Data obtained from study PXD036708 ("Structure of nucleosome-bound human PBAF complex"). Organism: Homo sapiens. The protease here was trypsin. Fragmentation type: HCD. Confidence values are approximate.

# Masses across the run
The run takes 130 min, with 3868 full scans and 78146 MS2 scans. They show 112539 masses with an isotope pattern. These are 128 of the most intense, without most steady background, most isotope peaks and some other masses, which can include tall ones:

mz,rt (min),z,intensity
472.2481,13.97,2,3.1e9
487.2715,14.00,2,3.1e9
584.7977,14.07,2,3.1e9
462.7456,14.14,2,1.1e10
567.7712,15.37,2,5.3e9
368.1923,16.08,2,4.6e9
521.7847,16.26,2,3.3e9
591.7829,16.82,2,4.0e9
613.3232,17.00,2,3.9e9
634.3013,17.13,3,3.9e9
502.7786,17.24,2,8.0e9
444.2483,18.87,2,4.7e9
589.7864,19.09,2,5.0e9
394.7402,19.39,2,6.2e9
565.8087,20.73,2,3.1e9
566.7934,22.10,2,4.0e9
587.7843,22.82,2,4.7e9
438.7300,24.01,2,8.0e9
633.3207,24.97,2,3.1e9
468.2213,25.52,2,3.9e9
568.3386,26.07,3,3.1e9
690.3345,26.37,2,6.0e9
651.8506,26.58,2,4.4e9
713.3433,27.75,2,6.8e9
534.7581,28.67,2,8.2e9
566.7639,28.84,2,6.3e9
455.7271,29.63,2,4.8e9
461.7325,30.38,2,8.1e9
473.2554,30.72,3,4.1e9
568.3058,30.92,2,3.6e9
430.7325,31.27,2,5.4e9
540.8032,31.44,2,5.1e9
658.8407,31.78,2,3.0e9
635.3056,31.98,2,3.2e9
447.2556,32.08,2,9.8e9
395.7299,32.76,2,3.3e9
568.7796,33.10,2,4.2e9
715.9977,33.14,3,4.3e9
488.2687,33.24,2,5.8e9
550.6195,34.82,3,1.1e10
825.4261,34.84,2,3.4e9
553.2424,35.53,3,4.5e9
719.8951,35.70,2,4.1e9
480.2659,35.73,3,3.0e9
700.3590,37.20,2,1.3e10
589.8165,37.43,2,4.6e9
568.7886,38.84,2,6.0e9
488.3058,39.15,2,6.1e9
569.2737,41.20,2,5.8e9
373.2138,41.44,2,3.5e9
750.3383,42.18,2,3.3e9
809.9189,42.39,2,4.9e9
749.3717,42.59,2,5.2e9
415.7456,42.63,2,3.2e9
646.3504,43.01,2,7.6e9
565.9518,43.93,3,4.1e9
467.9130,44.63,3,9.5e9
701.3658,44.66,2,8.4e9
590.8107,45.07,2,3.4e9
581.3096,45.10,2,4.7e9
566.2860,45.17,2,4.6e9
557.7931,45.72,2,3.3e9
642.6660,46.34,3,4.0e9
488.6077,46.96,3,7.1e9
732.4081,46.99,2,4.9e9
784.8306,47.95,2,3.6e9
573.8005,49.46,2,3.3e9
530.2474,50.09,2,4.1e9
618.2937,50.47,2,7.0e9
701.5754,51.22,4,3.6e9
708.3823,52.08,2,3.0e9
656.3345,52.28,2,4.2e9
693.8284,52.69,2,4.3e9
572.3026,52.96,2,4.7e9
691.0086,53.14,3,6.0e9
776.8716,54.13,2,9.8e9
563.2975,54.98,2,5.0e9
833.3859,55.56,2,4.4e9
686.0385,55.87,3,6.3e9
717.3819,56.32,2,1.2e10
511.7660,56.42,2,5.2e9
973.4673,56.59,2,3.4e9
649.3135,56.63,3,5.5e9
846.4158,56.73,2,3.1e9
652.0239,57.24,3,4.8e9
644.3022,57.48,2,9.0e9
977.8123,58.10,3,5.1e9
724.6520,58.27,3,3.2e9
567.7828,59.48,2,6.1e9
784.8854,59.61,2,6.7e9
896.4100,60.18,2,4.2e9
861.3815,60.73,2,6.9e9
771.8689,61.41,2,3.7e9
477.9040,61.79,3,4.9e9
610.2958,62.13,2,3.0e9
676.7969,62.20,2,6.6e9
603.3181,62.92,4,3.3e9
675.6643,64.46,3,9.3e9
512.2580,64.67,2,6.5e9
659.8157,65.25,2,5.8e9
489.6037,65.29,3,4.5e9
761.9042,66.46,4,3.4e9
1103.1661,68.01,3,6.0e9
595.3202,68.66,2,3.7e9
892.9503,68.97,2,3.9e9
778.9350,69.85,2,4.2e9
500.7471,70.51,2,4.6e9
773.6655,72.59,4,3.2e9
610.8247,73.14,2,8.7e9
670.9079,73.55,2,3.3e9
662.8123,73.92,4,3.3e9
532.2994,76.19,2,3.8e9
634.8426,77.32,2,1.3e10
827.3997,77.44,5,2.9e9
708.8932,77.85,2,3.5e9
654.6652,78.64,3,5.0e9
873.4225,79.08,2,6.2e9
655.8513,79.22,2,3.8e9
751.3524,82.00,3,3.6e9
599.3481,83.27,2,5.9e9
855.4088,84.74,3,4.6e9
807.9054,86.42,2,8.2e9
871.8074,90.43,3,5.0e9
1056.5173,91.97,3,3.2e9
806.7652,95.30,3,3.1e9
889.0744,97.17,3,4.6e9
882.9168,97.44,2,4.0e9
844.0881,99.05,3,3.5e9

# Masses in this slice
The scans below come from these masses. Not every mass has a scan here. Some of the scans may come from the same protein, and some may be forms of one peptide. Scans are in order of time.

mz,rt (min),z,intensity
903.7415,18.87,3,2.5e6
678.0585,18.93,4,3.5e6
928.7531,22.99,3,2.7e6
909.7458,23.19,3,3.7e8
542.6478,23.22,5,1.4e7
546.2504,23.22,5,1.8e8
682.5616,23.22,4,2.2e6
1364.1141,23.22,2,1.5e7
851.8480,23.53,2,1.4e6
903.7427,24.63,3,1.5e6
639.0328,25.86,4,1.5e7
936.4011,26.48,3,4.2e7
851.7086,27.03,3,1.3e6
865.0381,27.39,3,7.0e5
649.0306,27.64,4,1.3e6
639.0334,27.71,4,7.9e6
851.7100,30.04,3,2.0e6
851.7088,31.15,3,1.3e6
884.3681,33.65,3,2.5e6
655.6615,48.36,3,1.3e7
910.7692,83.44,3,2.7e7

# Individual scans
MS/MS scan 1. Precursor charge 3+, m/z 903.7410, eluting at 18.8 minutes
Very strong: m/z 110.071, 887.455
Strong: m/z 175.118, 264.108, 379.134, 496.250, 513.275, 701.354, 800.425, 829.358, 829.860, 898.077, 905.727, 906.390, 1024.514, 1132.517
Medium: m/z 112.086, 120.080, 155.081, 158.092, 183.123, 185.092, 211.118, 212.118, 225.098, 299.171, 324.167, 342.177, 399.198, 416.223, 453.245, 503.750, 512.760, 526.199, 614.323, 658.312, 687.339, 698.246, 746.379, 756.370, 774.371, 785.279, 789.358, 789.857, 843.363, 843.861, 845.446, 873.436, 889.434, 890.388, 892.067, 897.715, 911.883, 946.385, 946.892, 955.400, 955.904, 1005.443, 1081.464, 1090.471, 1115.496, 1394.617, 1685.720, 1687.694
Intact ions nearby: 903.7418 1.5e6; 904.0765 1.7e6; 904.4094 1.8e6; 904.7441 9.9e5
Best match: RATSPSSSVSGDFDD(-h2o)GHHSVSTPGPSR 85% / something else 15%
Annotated peaks: {"y1": 175.118, "y6": 614.323, "y7": 701.354, "y8": 800.425, "y9": 887.455, "y10": 1024.514, "y10++": 512.760, "y13++": 658.312, "y15++": 789.358, "b4": 416.223, "b5": 513.275, "b7": 687.339, "b8": 774.371, "b9": 873.436, "b12": 1132.517, "b14": 1394.617, "b17": 1685.720, "b17++": 843.363, "b18++": 911.883, "b19++": 955.400, "y1-NH3": 158.092, "y3-NH3": 342.177, "y10-H2O++": 503.750, "b2-NH3": 211.118, "b4-NH3": 399.198, "b5-NH3": 496.250, "b8-H2O": 756.370, "b12-NH3": 1115.496, "b19-NH3++": 946.892, "b22-NH3++": 1090.471, "a8": 746.379, "a9": 845.446, "parent-NH3+++": 898.077, "internal PG": 155.081, "internal SP": 185.092, "internal HS": 225.098, "internal HSV": 324.167, "imm H": 110.071, "imm R-NH3": 112.086, "imm F": 120.080, "y15++ 13C": 789.857, "b17++ 13C": 843.861, "b19++ 13C": 955.904}

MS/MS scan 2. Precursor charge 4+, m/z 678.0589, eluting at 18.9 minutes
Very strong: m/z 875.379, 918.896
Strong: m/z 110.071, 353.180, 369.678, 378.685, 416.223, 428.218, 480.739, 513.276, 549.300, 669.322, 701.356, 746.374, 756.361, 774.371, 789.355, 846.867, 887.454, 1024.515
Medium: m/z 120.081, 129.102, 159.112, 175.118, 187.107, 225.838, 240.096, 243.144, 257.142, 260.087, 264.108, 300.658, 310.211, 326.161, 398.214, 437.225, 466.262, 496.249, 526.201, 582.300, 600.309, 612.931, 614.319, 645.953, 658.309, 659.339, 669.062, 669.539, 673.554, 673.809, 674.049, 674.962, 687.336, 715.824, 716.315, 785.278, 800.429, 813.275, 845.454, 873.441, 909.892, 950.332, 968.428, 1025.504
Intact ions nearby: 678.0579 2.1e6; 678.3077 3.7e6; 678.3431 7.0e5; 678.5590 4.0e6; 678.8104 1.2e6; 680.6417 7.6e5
Same neutral mass as scan 1, in a different charge state and at about the same time. Recurring here: that scan's y1, y6, y7, y8, y9, y10, y13++ and y15++.
Best match: RATSPSSSVSGDFDD(-h2o)GHHSVSTPGPSR 80% / RATSPSSSVSGDFD(-h2o)DGHHSVSTPGPSR 5% / something else 15%
Annotated peaks (top candidate): {"y1": 175.118, "y6": 614.319, "y7": 701.356, "y8": 800.429, "y9": 887.454, "y10": 1024.515, "y13++": 658.309, "y14++": 715.824, "y15++": 789.355, "y16++": 846.867, "y17++": 875.379, "y18++": 918.896, "y18+++": 612.931, "y19++": 968.428, "y19+++": 645.953, "y20+++": 674.962, "b4": 416.223, "b5": 513.276, "b5++": 257.142, "b6": 600.309, "b6++": 300.658, "b7": 687.336, "b8": 774.371, "b9": 873.441, "b9++": 437.225, "b10++": 480.739, "y18-H2O++": 909.892, "b4-H2O": 398.214, "b5-NH3": 496.249, "b6-H2O": 582.300, "b7-H2O": 669.322, "b8-H2O": 756.361, "b8-H2O++": 378.685, "b9-H2O++": 428.218, "a8": 746.374, "parent-H2O++++": 673.554, "parent-NH3++++": 673.809, "internal SV-CO": 159.112, "internal SV": 187.107, "internal SGD": 260.087, "internal TPGP": 353.180, "imm H": 110.071, "imm F": 120.081}

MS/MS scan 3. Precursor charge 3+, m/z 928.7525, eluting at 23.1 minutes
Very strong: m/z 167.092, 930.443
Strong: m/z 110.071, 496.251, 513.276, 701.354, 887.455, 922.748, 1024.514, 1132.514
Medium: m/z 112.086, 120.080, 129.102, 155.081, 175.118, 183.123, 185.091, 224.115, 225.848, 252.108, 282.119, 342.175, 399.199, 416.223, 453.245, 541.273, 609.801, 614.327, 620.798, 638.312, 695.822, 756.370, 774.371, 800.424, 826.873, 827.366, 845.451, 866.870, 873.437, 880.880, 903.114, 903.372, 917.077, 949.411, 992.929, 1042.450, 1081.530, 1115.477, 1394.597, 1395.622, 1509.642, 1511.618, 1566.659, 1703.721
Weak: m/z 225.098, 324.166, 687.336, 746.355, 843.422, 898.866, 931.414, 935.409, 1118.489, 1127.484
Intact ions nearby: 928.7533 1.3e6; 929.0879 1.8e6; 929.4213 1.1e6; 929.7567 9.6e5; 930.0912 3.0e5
Compared with scan 1, the neutral mass is about 75.03 Da heavier. Shared peaks include scan 1's b9, b12, b14, y1, y6, y7, y8 and y9. Moved by the same mass, divided by the ion's charge: scan 1's b18++ to 949.411, b19++ to 992.929, y13++ to 695.822, y15++ to 826.873.
Best match: RATSPSSSVSGDFDDGHH(cam)SVSTPGPSR 55% / RATSPSSSVSGDFDDGH(cam)HSVSTPGPSR 35%
Annotated peaks (top candidate): {"y1": 175.118, "y6": 614.327, "y7": 701.354, "y8": 800.424, "y9": 887.455, "y10": 1081.530, "y10++": 541.273, "y11++": 609.801, "y12++": 638.312, "y13++": 695.822, "y15++": 826.873, "b4": 416.223, "b5": 513.276, "b7": 687.336, "b8": 774.371, "b9": 873.437, "b12": 1132.514, "b14": 1394.597, "b15": 1509.642, "b16": 1566.659, "b17": 1703.721, "b18++": 949.411, "b19++": 992.929, "b20++": 1042.450, "y3-NH3": 342.175, "b4-NH3": 399.199, "b5-NH3": 496.251, "b8-H2O": 756.370, "b12-NH3": 1115.477, "b22-H2O++": 1127.484, "parent-H2O+++": 922.748, "internal PG": 155.081, "internal SP": 185.091, "internal H(cam)S": 282.119, "imm H": 110.071, "imm R-NH3": 112.086, "imm F": 120.080}

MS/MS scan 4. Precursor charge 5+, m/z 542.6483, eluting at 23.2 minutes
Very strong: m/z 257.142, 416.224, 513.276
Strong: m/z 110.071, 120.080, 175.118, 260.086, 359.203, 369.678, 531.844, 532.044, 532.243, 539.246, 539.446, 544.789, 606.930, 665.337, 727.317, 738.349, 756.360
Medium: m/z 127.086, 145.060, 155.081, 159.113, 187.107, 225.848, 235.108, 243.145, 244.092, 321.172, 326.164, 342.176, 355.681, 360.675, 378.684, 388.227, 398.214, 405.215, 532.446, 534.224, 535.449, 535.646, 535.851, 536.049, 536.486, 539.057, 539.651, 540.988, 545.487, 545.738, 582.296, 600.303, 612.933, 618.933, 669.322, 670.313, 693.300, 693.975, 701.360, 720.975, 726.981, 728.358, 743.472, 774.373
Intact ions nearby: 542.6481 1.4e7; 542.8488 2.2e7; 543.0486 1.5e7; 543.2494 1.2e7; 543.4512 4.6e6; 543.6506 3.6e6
Best match: RAT(-h2o)SPSSSVSGDFDDGHHSVSTPGPSR 10% / RATS(-h2o)PSSSVSGDFDDGHHSVSTPGPSR 10% / RATSPSSS(-h2o)VSGDFDDGHHSVSTPGPSR 5% / something else 75%
Annotated peaks (top candidate): {"y1": 175.118, "y3": 359.203, "y4": 416.224, "y5": 513.276, "y5++": 257.142, "y7": 701.360, "y10+++": 342.176, "y18+++": 618.933, "b4": 398.214, "b6": 582.296, "b8": 756.360, "b8++": 378.684, "b7-H2O++": 326.164, "b8-H2O": 738.349, "b8-H2O++": 369.678, "parent-NH3^5": 539.246, "internal AT(-h2o)-CO": 127.086, "internal SG": 145.060, "internal AT(-h2o)": 155.081, "internal SV-CO": 159.113, "internal SV": 187.107, "internal SGD": 260.086, "imm H": 110.071, "imm F": 120.080, "parent-NH3^5 13C": 539.446, "parent-NH3^5 13C2": 539.651}

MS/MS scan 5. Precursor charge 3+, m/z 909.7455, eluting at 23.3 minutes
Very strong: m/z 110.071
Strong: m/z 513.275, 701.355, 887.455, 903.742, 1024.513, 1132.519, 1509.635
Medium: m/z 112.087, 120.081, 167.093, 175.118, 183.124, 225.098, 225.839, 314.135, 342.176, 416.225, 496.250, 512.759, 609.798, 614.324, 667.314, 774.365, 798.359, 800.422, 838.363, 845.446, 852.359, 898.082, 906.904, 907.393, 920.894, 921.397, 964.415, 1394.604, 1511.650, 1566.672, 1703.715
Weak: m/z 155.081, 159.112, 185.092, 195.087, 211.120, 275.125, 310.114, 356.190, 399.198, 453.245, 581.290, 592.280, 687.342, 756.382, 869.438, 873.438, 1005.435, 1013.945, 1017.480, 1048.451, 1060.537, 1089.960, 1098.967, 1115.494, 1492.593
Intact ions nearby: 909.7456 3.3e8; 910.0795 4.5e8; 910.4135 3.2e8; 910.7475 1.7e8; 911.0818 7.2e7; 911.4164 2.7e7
Relative to scan 1, this peptide measures about 18.01 Da heavier. Recurring here: that scan's b14, y1, y6, y7, y8, y9, y10 and y10++. Shifted by that mass, divided by the ion's charge: scan 1's b17 to 1703.715, b17++ to 852.359, b18++ to 920.894, b19++ to 964.415, y13++ to 667.314.
Best match: RATSPSSSVSGDFDDGHHSVSTPGPSR 99%
Annotated peaks: {"y1": 175.118, "y6": 614.324, "y7": 701.355, "y8": 800.422, "y9": 887.455, "y10": 1024.513, "y10++": 512.759, "y11++": 581.290, "y12++": 609.798, "y13++": 667.314, "y15++": 798.359, "b4": 416.225, "b5": 513.275, "b7": 687.342, "b8": 774.365, "b9": 873.438, "b11": 1017.480, "b12": 1132.519, "b14": 1394.604, "b15": 1509.635, "b16": 1566.672, "b17": 1703.715, "b17++": 852.359, "b18++": 920.894, "b19++": 964.415, "b20++": 1013.945, "y3-NH3": 342.176, "y9-H2O": 869.438, "b2-NH3": 211.120, "b4-NH3": 399.198, "b5-NH3": 496.250, "b12-NH3": 1115.494, "b15-NH3": 1492.593, "b20-NH3++": 1005.435, "b21-H2O++": 1048.451, "b22-H2O++": 1098.967, "a9": 845.446, "parent-H2O+++": 903.742, "internal PG": 155.081, "internal GH-CO": 167.093, "internal SP": 185.092, "internal GH": 195.087, "internal HS": 225.098, "internal HH": 275.125, "internal DGH": 310.114, "imm H": 110.071, "imm R-NH3": 112.087, "imm F": 120.081, "b18++ 13C": 921.397}

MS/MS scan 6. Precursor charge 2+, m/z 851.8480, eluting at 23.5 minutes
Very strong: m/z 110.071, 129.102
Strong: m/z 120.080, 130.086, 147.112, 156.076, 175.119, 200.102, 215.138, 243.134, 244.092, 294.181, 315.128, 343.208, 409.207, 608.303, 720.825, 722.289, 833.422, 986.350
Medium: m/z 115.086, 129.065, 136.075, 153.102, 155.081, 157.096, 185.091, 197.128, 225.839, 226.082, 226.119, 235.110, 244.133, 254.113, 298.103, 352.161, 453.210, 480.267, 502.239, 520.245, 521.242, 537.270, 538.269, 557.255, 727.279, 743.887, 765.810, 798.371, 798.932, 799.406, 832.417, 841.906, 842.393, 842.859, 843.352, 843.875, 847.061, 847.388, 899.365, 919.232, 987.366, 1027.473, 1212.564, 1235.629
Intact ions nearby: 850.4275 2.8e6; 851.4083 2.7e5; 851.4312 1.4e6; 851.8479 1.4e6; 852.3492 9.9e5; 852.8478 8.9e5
Best match: ATSPSSSVSGDFDDGHH 70% / something else 30%
Annotated peaks: {"y1": 156.076, "y6": 727.279, "y9": 986.350, "y14++": 722.289, "y15++": 765.810, "b2-H2O": 155.081, "parent-H2O++": 842.859, "parent-NH3++": 843.352, "imm H": 110.071, "imm F": 120.080}

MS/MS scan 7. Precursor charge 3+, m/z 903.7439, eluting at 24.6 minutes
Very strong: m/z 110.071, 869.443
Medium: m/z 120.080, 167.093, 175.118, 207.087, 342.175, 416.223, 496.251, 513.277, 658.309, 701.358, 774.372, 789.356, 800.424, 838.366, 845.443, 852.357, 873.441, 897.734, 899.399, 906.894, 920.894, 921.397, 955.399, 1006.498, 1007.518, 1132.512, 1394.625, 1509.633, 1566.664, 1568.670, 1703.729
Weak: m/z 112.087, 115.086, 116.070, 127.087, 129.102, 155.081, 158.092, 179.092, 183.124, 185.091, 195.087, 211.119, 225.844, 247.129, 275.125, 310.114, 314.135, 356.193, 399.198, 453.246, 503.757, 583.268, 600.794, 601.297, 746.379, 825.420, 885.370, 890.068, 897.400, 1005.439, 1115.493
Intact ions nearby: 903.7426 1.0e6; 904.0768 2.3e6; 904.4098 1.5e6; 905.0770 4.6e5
The same precursor as scan 1, but 6 min later. A modification may sit on another residue here, which would move the fragments between the two sites. The peaks in common include that scan's b12, b14, b19++, y1, y7, y8, y13++ and y15++.
Best match: RATSPSSSVSGDFDDGHHS(-h2o)VSTPGPSR 90%
Annotated peaks: {"y1": 175.118, "y7": 701.358, "y8": 800.424, "y9": 869.443, "y10": 1006.498, "y10++": 503.757, "y12++": 600.794, "y13++": 658.309, "y15++": 789.356, "b4": 416.223, "b5": 513.277, "b8": 774.372, "b9": 873.441, "b12": 1132.512, "b14": 1394.625, "b15": 1509.633, "b16": 1566.664, "b17": 1703.729, "b17++": 852.357, "b18++": 920.894, "b19++": 955.399, "y1-NH3": 158.092, "y3-NH3": 342.175, "y16-NH3++": 838.366, "b2-NH3": 211.119, "b4-NH3": 399.198, "b5-NH3": 496.251, "b12-NH3": 1115.493, "a8": 746.379, "a9": 845.443, "parent-H2O+++": 897.734, "internal PG-CO": 127.087, "internal PG": 155.081, "internal GH-CO": 167.093, "internal HS(-h2o)-CO": 179.092, "internal SP": 185.091, "internal GH": 195.087, "internal HS(-h2o)": 207.087, "internal HH-CO": 247.129, "internal HH": 275.125, "internal DGH": 310.114, "imm H": 110.071, "imm R-NH3": 112.087, "imm F": 120.080, "y12++ 13C": 601.297, "b18++ 13C": 921.397}

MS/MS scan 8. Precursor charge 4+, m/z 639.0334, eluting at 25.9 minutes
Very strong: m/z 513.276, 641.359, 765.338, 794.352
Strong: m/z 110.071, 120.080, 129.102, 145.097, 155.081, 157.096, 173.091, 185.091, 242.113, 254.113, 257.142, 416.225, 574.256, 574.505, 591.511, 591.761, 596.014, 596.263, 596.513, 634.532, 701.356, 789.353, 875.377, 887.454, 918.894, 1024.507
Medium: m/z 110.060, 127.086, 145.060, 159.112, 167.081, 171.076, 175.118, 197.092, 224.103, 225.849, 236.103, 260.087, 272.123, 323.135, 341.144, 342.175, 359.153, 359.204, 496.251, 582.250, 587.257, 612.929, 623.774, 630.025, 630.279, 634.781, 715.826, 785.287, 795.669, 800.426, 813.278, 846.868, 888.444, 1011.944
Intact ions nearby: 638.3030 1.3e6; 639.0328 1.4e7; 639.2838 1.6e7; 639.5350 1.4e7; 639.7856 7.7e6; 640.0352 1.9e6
Best match: ATSPSSSVSGDFD(-h2o)DGHHSVSTPGPSR 45% / ATSPSSSVSGDFDD(-h2o)GHHSVSTPGPSR 45% / something else 10%
Annotated peaks (top candidate): {"y1": 175.118, "y3": 359.204, "y4": 416.225, "y5": 513.276, "y5++": 257.142, "y7": 701.356, "y8": 800.426, "y9": 887.454, "y10": 1024.507, "y10+++": 342.175, "y14++": 715.826, "y15++": 789.353, "y16++": 846.868, "y17++": 875.377, "y18++": 918.894, "y18+++": 612.929, "y20++": 1011.944, "y23+++": 765.338, "y23++++": 574.256, "y24+++": 794.352, "y24++++": 596.014, "b2": 173.091, "y5-NH3": 496.251, "b2-H2O": 155.081, "b3-H2O": 242.113, "a2": 145.097, "parent-H2O++++": 634.532, "parent-NH3++++": 634.781, "internal SG": 145.060, "internal SP-CO": 157.096, "internal SP-H2O": 167.081, "internal SP": 185.091, "internal SPS-H2O": 254.113, "internal SGD": 260.087, "internal SPS": 272.123, "internal SPSS": 359.153, "imm H": 110.071, "imm F": 120.080, "y23++++ 13C": 574.505, "y24++++ 13C": 596.263, "y24++++ 13C2": 596.513}

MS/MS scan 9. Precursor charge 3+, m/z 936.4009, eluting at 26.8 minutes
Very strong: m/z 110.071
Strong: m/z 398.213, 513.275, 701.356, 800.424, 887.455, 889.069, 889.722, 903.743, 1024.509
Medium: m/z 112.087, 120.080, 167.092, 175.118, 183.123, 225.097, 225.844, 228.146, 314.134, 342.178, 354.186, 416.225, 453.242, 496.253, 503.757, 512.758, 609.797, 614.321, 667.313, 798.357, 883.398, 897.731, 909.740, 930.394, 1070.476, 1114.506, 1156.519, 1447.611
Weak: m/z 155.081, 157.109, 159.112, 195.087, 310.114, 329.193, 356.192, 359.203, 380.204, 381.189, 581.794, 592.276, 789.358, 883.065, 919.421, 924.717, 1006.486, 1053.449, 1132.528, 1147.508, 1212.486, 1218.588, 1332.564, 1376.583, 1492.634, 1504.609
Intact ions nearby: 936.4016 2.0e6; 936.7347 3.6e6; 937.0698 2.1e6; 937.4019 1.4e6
Relative to scan 5, the neutral mass is about 79.97 Da heavier. The peaks in common include that scan's y7, y8, y9, y10, y10++, y12++, y13++ and y15++. Shifted by that mass: that scan's b12 to 1212.486.
Best match: RATS(ph)PSSSVSGDFDDGHHSVSTPGPSR 98%
Annotated peaks: {"y1": 175.118, "y3": 359.203, "y4": 416.225, "y5": 513.275, "y6": 614.321, "y7": 701.356, "y8": 800.424, "y9": 887.455, "y10": 1024.509, "y10++": 512.758, "y12": 1218.588, "y12++": 609.797, "y13++": 667.313, "y15++": 798.357, "y23++": 1156.519, "b2": 228.146, "b3": 329.193, "b12": 1212.486, "y1-H2O": 157.109, "y3-NH3": 342.178, "y5-NH3": 496.253, "y10-H2O++": 503.757, "y15-H2O++": 789.358, "b4-H3PO4": 398.213, "b12-H3PO4": 1114.506, "b14-H3PO4": 1376.583, "b23-H3PO4++": 1147.508, "parent-H3PO4+++": 903.743, "parent-H2O+++": 930.394, "internal PG": 155.081, "internal GH-CO": 167.092, "internal GH": 195.087, "internal HS": 225.097, "internal DGH": 310.114, "imm H": 110.071, "imm R-NH3": 112.087, "imm F": 120.080}

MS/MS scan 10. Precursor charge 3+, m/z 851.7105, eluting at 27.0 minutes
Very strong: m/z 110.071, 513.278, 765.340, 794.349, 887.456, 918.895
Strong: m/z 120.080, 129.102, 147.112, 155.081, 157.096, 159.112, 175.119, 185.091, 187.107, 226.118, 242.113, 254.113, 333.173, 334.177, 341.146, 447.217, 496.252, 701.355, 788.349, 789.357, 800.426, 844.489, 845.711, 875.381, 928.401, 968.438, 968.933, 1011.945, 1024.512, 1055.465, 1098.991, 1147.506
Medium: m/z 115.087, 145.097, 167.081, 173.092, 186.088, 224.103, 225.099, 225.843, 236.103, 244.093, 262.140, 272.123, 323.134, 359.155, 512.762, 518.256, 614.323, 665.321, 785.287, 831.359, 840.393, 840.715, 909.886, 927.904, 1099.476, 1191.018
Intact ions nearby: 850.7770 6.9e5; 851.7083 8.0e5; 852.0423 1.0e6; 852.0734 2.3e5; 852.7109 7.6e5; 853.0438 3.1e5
Best match: ATSPSSSVSGDFD(-h2o)DGHHSVSTPGPSR 40% / ATSPSSSVSGDFDD(-h2o)GHHSVSTPGPSR 40% / something else 20%
Annotated peaks (top candidate): {"y1": 175.119, "y5": 513.278, "y6": 614.323, "y7": 701.355, "y8": 800.426, "y9": 887.456, "y10": 1024.512, "y10++": 512.762, "y15++": 789.357, "y17++": 875.381, "y18++": 918.895, "y19++": 968.438, "y20++": 1011.945, "y21++": 1055.465, "y23++": 1147.506, "y23+++": 765.340, "y24++": 1191.018, "y24+++": 794.349, "b2": 173.092, "y5-NH3": 496.252, "y18-H2O++": 909.886, "b2-H2O": 155.081, "b3-H2O": 242.113, "a2": 145.097, "parent-H2O+++": 845.711, "internal SP-CO": 157.096, "internal SV-CO": 159.112, "internal SP-H2O": 167.081, "internal SP": 185.091, "internal SV": 187.107, "internal HS": 225.099, "internal SPS-H2O": 254.113, "internal SPS": 272.123, "internal SPSS": 359.155, "imm H": 110.071, "imm F": 120.080, "y19++ 13C": 968.933}

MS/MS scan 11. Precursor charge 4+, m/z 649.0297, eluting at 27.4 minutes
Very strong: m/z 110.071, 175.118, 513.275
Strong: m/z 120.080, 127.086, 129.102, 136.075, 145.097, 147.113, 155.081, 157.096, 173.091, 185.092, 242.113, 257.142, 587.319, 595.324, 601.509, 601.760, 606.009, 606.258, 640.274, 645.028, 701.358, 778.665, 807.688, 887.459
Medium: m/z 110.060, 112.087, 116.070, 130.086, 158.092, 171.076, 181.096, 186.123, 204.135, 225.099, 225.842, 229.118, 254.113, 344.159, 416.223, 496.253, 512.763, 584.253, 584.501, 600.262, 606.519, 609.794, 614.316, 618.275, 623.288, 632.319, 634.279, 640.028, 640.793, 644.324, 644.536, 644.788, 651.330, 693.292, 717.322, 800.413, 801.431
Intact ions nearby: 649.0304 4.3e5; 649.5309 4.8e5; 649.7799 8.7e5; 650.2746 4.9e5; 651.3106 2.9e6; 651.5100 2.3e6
Compared with scan 5, the neutral mass is about 134.12 Da lighter. Shared peaks include that scan's y1, y6, y7, y8, y9, y10++ and y12++.
Best match: ATSPSSSVSGDFDDGHHSVSTPGPSR with a sodium ion in place of a proton (+21.982 Da); the site is not settled 90%
Annotated peaks: {"y1": 175.118, "y4": 416.223, "y5": 513.275, "y5++": 257.142, "y6": 614.316, "y7": 701.358, "y8": 800.413, "y9": 887.459, "y10++": 512.763, "y12++": 609.794, "y21+++": 717.322, "y23+++": 778.665, "y23++++": 584.253, "y24+++": 807.688, "y24++++": 606.009, "b2": 173.091, "b7": 618.275, "y1-NH3": 158.092, "y5-NH3": 496.253, "b2-H2O": 155.081, "b3-H2O": 242.113, "b7-H2O": 600.262, "a2": 145.097, "parent-H2O++++": 644.536, "parent-NH3++++": 644.788, "internal SP-CO": 157.096, "internal SP": 185.092, "internal HS": 225.099, "imm H": 110.071, "imm R-NH3": 112.087, "imm F": 120.080, "y23++++ 13C": 584.501, "y24++++ 13C": 606.258}

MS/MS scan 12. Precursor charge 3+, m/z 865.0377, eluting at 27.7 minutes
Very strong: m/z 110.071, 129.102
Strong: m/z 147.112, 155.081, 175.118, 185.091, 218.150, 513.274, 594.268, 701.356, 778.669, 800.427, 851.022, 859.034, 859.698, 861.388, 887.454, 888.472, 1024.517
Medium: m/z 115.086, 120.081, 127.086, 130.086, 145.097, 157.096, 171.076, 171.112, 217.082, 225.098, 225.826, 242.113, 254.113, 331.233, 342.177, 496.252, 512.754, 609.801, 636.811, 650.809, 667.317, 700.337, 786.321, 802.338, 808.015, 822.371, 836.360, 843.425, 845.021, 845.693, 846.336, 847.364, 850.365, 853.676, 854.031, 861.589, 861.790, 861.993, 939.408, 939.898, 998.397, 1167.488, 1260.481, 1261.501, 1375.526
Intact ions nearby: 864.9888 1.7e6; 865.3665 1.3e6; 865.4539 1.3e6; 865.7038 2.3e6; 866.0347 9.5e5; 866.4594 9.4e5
Best match: ATSPSSSVSGDFDDGHHSVSTPGPSR + a sodium ion in place of a proton (+21.982 Da) (site open) 40% / something else 60%
Annotated peaks: {"y1": 175.118, "y5": 513.274, "y7": 701.356, "y8": 800.427, "y9": 887.454, "y10": 1024.517, "y10++": 512.754, "y12++": 609.801, "y13++": 667.317, "y23++": 1167.488, "y23+++": 778.669, "b10": 861.388, "b11": 998.397, "b13": 1260.481, "b14": 1375.526, "y3-NH3": 342.177, "y5-NH3": 496.252, "b2-H2O": 155.081, "b3-H2O": 242.113, "a2": 145.097, "parent-H2O+++": 859.034, "internal SP-CO": 157.096, "internal SP": 185.091, "internal HS": 225.098, "imm H": 110.071, "imm F": 120.081}

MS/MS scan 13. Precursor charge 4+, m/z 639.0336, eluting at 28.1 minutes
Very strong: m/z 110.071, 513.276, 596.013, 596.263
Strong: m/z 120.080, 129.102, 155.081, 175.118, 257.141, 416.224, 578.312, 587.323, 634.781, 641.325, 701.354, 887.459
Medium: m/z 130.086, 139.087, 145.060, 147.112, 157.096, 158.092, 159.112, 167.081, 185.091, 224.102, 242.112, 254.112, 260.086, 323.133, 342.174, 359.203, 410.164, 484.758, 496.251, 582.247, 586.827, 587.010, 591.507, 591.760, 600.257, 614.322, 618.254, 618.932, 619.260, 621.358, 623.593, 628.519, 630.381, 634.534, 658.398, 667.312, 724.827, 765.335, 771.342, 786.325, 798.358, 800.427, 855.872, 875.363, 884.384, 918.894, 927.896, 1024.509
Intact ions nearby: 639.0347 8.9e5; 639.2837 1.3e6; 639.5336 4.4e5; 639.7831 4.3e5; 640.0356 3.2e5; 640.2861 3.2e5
Compared with scan 1, this peptide measures about 156.10 Da lighter. Recurring here: that scan's y1, y6, y7, y8, y9 and y10.
Best match: AT(-h2o)SPSSSVSGDFDDGHHSVSTPGPSR 60% / ATS(-h2o)PSSSVSGDFDDGHHSVSTPGPSR 15% / something else 25%
Annotated peaks (top candidate): {"y1": 175.118, "y3": 359.203, "y4": 416.224, "y5": 513.276, "y5++": 257.141, "y6": 614.322, "y7": 701.354, "y8": 800.427, "y9": 887.459, "y10": 1024.509, "y10+++": 342.174, "y13++": 667.312, "y14++": 724.827, "y15++": 798.358, "y16++": 855.872, "y17++": 884.384, "y18++": 927.896, "y18+++": 618.932, "y23+++": 771.342, "b2": 155.081, "b3": 242.112, "b7": 600.257, "b19+++": 618.254, "y1-NH3": 158.092, "y5-NH3": 496.251, "y18-H2O++": 918.894, "b3-H2O": 224.102, "b7-H2O": 582.247, "parent-H2O++++": 634.534, "parent-NH3++++": 634.781, "internal SG": 145.060, "internal SP-CO": 157.096, "internal SP-H2O": 167.081, "internal SP": 185.091, "internal SGD": 260.086, "imm H": 110.071, "imm F": 120.080}

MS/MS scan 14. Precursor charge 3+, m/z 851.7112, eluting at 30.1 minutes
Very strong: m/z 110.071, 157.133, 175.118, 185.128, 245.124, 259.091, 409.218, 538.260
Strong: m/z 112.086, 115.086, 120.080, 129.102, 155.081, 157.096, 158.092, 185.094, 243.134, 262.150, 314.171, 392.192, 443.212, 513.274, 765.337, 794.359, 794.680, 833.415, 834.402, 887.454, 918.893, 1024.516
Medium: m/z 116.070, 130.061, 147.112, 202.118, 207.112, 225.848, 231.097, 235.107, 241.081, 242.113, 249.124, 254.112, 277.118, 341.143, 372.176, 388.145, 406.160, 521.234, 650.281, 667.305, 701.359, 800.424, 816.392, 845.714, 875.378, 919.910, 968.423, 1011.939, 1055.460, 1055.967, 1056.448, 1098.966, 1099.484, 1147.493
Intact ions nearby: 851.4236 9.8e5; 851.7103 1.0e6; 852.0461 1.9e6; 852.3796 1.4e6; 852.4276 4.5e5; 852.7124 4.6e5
Best match: ATSPSSSVSGD(-h2o)FDDGHHSVSTPGPSR 40% / ATSPSSSVSGDFD(-h2o)DGHHSVSTPGPSR 40% / ATSPSSSVSGDFDD(-h2o)GHHSVSTPGPSR 10% / something else 10%
Annotated peaks (top candidate): {"y1": 175.118, "y2": 262.150, "y5": 513.274, "y7": 701.359, "y8": 800.424, "y9": 887.454, "y10": 1024.516, "y13++": 667.305, "y17++": 875.378, "y18++": 918.893, "y19++": 968.423, "y20++": 1011.939, "y21++": 1055.460, "y22++": 1098.966, "y23++": 1147.493, "y23+++": 765.337, "y1-NH3": 158.092, "y2-NH3": 245.124, "b2-H2O": 155.081, "b3-H2O": 242.113, "parent-H2O+++": 845.714, "internal VSGD(-h2o)": 341.143, "imm H": 110.071, "imm R-NH3": 112.086, "imm F": 120.080, "y21++ 13C": 1055.967}

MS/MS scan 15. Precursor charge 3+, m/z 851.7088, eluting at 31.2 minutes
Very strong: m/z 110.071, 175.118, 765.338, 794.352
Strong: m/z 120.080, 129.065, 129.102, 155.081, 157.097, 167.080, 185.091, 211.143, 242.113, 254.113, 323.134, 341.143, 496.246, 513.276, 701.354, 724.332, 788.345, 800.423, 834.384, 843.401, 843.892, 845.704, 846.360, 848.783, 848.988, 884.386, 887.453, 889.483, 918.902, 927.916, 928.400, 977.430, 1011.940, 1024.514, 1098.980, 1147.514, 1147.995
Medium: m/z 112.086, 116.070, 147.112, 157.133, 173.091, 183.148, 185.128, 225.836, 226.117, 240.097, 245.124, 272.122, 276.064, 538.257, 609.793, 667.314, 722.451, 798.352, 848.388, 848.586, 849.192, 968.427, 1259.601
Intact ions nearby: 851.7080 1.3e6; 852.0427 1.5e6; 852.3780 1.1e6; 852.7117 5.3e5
Best match: not identified

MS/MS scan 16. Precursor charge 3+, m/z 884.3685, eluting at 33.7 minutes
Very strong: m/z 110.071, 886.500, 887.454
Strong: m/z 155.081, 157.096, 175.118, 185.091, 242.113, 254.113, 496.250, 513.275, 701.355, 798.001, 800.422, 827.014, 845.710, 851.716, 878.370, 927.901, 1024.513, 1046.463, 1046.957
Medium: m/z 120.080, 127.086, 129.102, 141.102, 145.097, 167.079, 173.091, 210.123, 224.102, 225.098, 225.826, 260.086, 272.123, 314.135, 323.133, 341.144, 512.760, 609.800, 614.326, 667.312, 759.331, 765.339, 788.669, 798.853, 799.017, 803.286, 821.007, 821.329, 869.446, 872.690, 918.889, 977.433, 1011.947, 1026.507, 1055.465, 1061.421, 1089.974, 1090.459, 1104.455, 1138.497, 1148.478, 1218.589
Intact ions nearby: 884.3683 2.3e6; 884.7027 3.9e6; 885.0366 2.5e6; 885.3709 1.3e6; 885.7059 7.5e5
Against scan 9, the neutral mass is about 156.10 Da lighter. Shared peaks include scan 9's y7, y8, y9, y10, y10++, y12, y12++ and y13++. Shifted by that mass: that scan's b3 to 173.091 (b2 here).
Best match: ATSPSSS(ph)VSGDFDDGHHSVSTPGPSR 75% / ATSPSS(ph)SVSGDFDDGHHSVSTPGPSR 15% / ATS(ph)PSSSVSGDFDDGHHSVSTPGPSR 10%
Annotated peaks (top candidate): {"y1": 175.118, "y5": 513.275, "y6": 614.326, "y7": 701.355, "y8": 800.422, "y9": 887.454, "y10": 1024.513, "y10++": 512.760, "y12": 1218.589, "y12++": 609.800, "y13++": 667.312, "y18++": 927.901, "y19++": 977.433, "y21++": 1104.455, "y23+++": 798.001, "b2": 173.091, "y5-NH3": 496.250, "y9-H2O": 869.446, "y18-H2O++": 918.889, "y20-H3PO4++": 1011.947, "y21-H3PO4++": 1055.465, "b2-H2O": 155.081, "b3-H2O": 242.113, "a2": 145.097, "parent-H3PO4+++": 851.716, "parent-H2O+++": 878.370, "internal SP-CO": 157.096, "internal SP": 185.091, "internal HS": 225.098, "internal SPS-H2O": 254.113, "internal SGD": 260.086, "internal SPS": 272.123, "imm H": 110.071, "imm F": 120.080}

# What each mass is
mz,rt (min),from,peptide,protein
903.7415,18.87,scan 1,RATSPSSSVSGDFDD(-h2o)GHHSVSTPGPSR,PBRM1
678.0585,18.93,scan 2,RATSPSSSVSGDFDD(-h2o)GHHSVSTPGPSR (site uncertain),PBRM1
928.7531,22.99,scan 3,RATSPSSSVSGDFDDGHH(cam)SVSTPGPSR (site uncertain),PBRM1
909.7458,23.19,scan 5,RATSPSSSVSGDFDDGHHSVSTPGPSR,PBRM1
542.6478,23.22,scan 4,RAT(-h2o)SPSSSVSGDFDDGHHSVSTPGPSR (only a guess),"PBRM1, if the peptide is right"
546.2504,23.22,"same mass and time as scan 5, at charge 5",RATSPSSSVSGDFDDGHHSVSTPGPSR,PBRM1
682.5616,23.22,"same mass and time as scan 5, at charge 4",RATSPSSSVSGDFDDGHHSVSTPGPSR,PBRM1
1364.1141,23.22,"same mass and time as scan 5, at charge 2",RATSPSSSVSGDFDDGHHSVSTPGPSR,PBRM1
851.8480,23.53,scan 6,ATSPSSSVSGDFDDGHH (uncertain),"PBRM1, if the peptide is right"
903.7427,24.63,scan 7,RATSPSSSVSGDFDDGHHS(-h2o)VSTPGPSR,PBRM1
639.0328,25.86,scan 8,ATSPSSSVSGDFD(-h2o)DGHHSVSTPGPSR (site uncertain),PBRM1
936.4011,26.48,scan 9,RATS(ph)PSSSVSGDFDDGHHSVSTPGPSR,PBRM1
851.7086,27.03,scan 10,ATSPSSSVSGDFD(-h2o)DGHHSVSTPGPSR (site uncertain),PBRM1
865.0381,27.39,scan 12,"ATSPSSSVSGDFDDGHHSVSTPGPSR plus a sodium ion in place of a proton (+21.982 Da), site not determined (only a guess)","PBRM1, if the peptide is right"
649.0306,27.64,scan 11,ATSPSSSVSGDFDDGHHSVSTPGPSR + a sodium ion in place of a proton (+21.982 Da) (site open),PBRM1
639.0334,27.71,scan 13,AT(-h2o)SPSSSVSGDFDDGHHSVSTPGPSR (uncertain),"PBRM1, if the peptide is right"
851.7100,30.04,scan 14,ATSPSSSVSGD(-h2o)FDDGHHSVSTPGPSR (site uncertain),PBRM1
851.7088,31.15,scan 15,no label,-
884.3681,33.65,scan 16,ATSPSSS(ph)VSGDFDDGHHSVSTPGPSR (site uncertain),PBRM1
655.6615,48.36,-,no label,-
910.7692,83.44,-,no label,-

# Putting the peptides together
- Scans 1, 2, 3, 5, 7, 8, 9, 10, 11, 14 and 16: 2 peptides of Protein polybromo-1 (PBRM1, Q86U86). These scans cover residues 7-33 of its 1689 residues. Scans 4, 6, 12 and 13 may belong here too.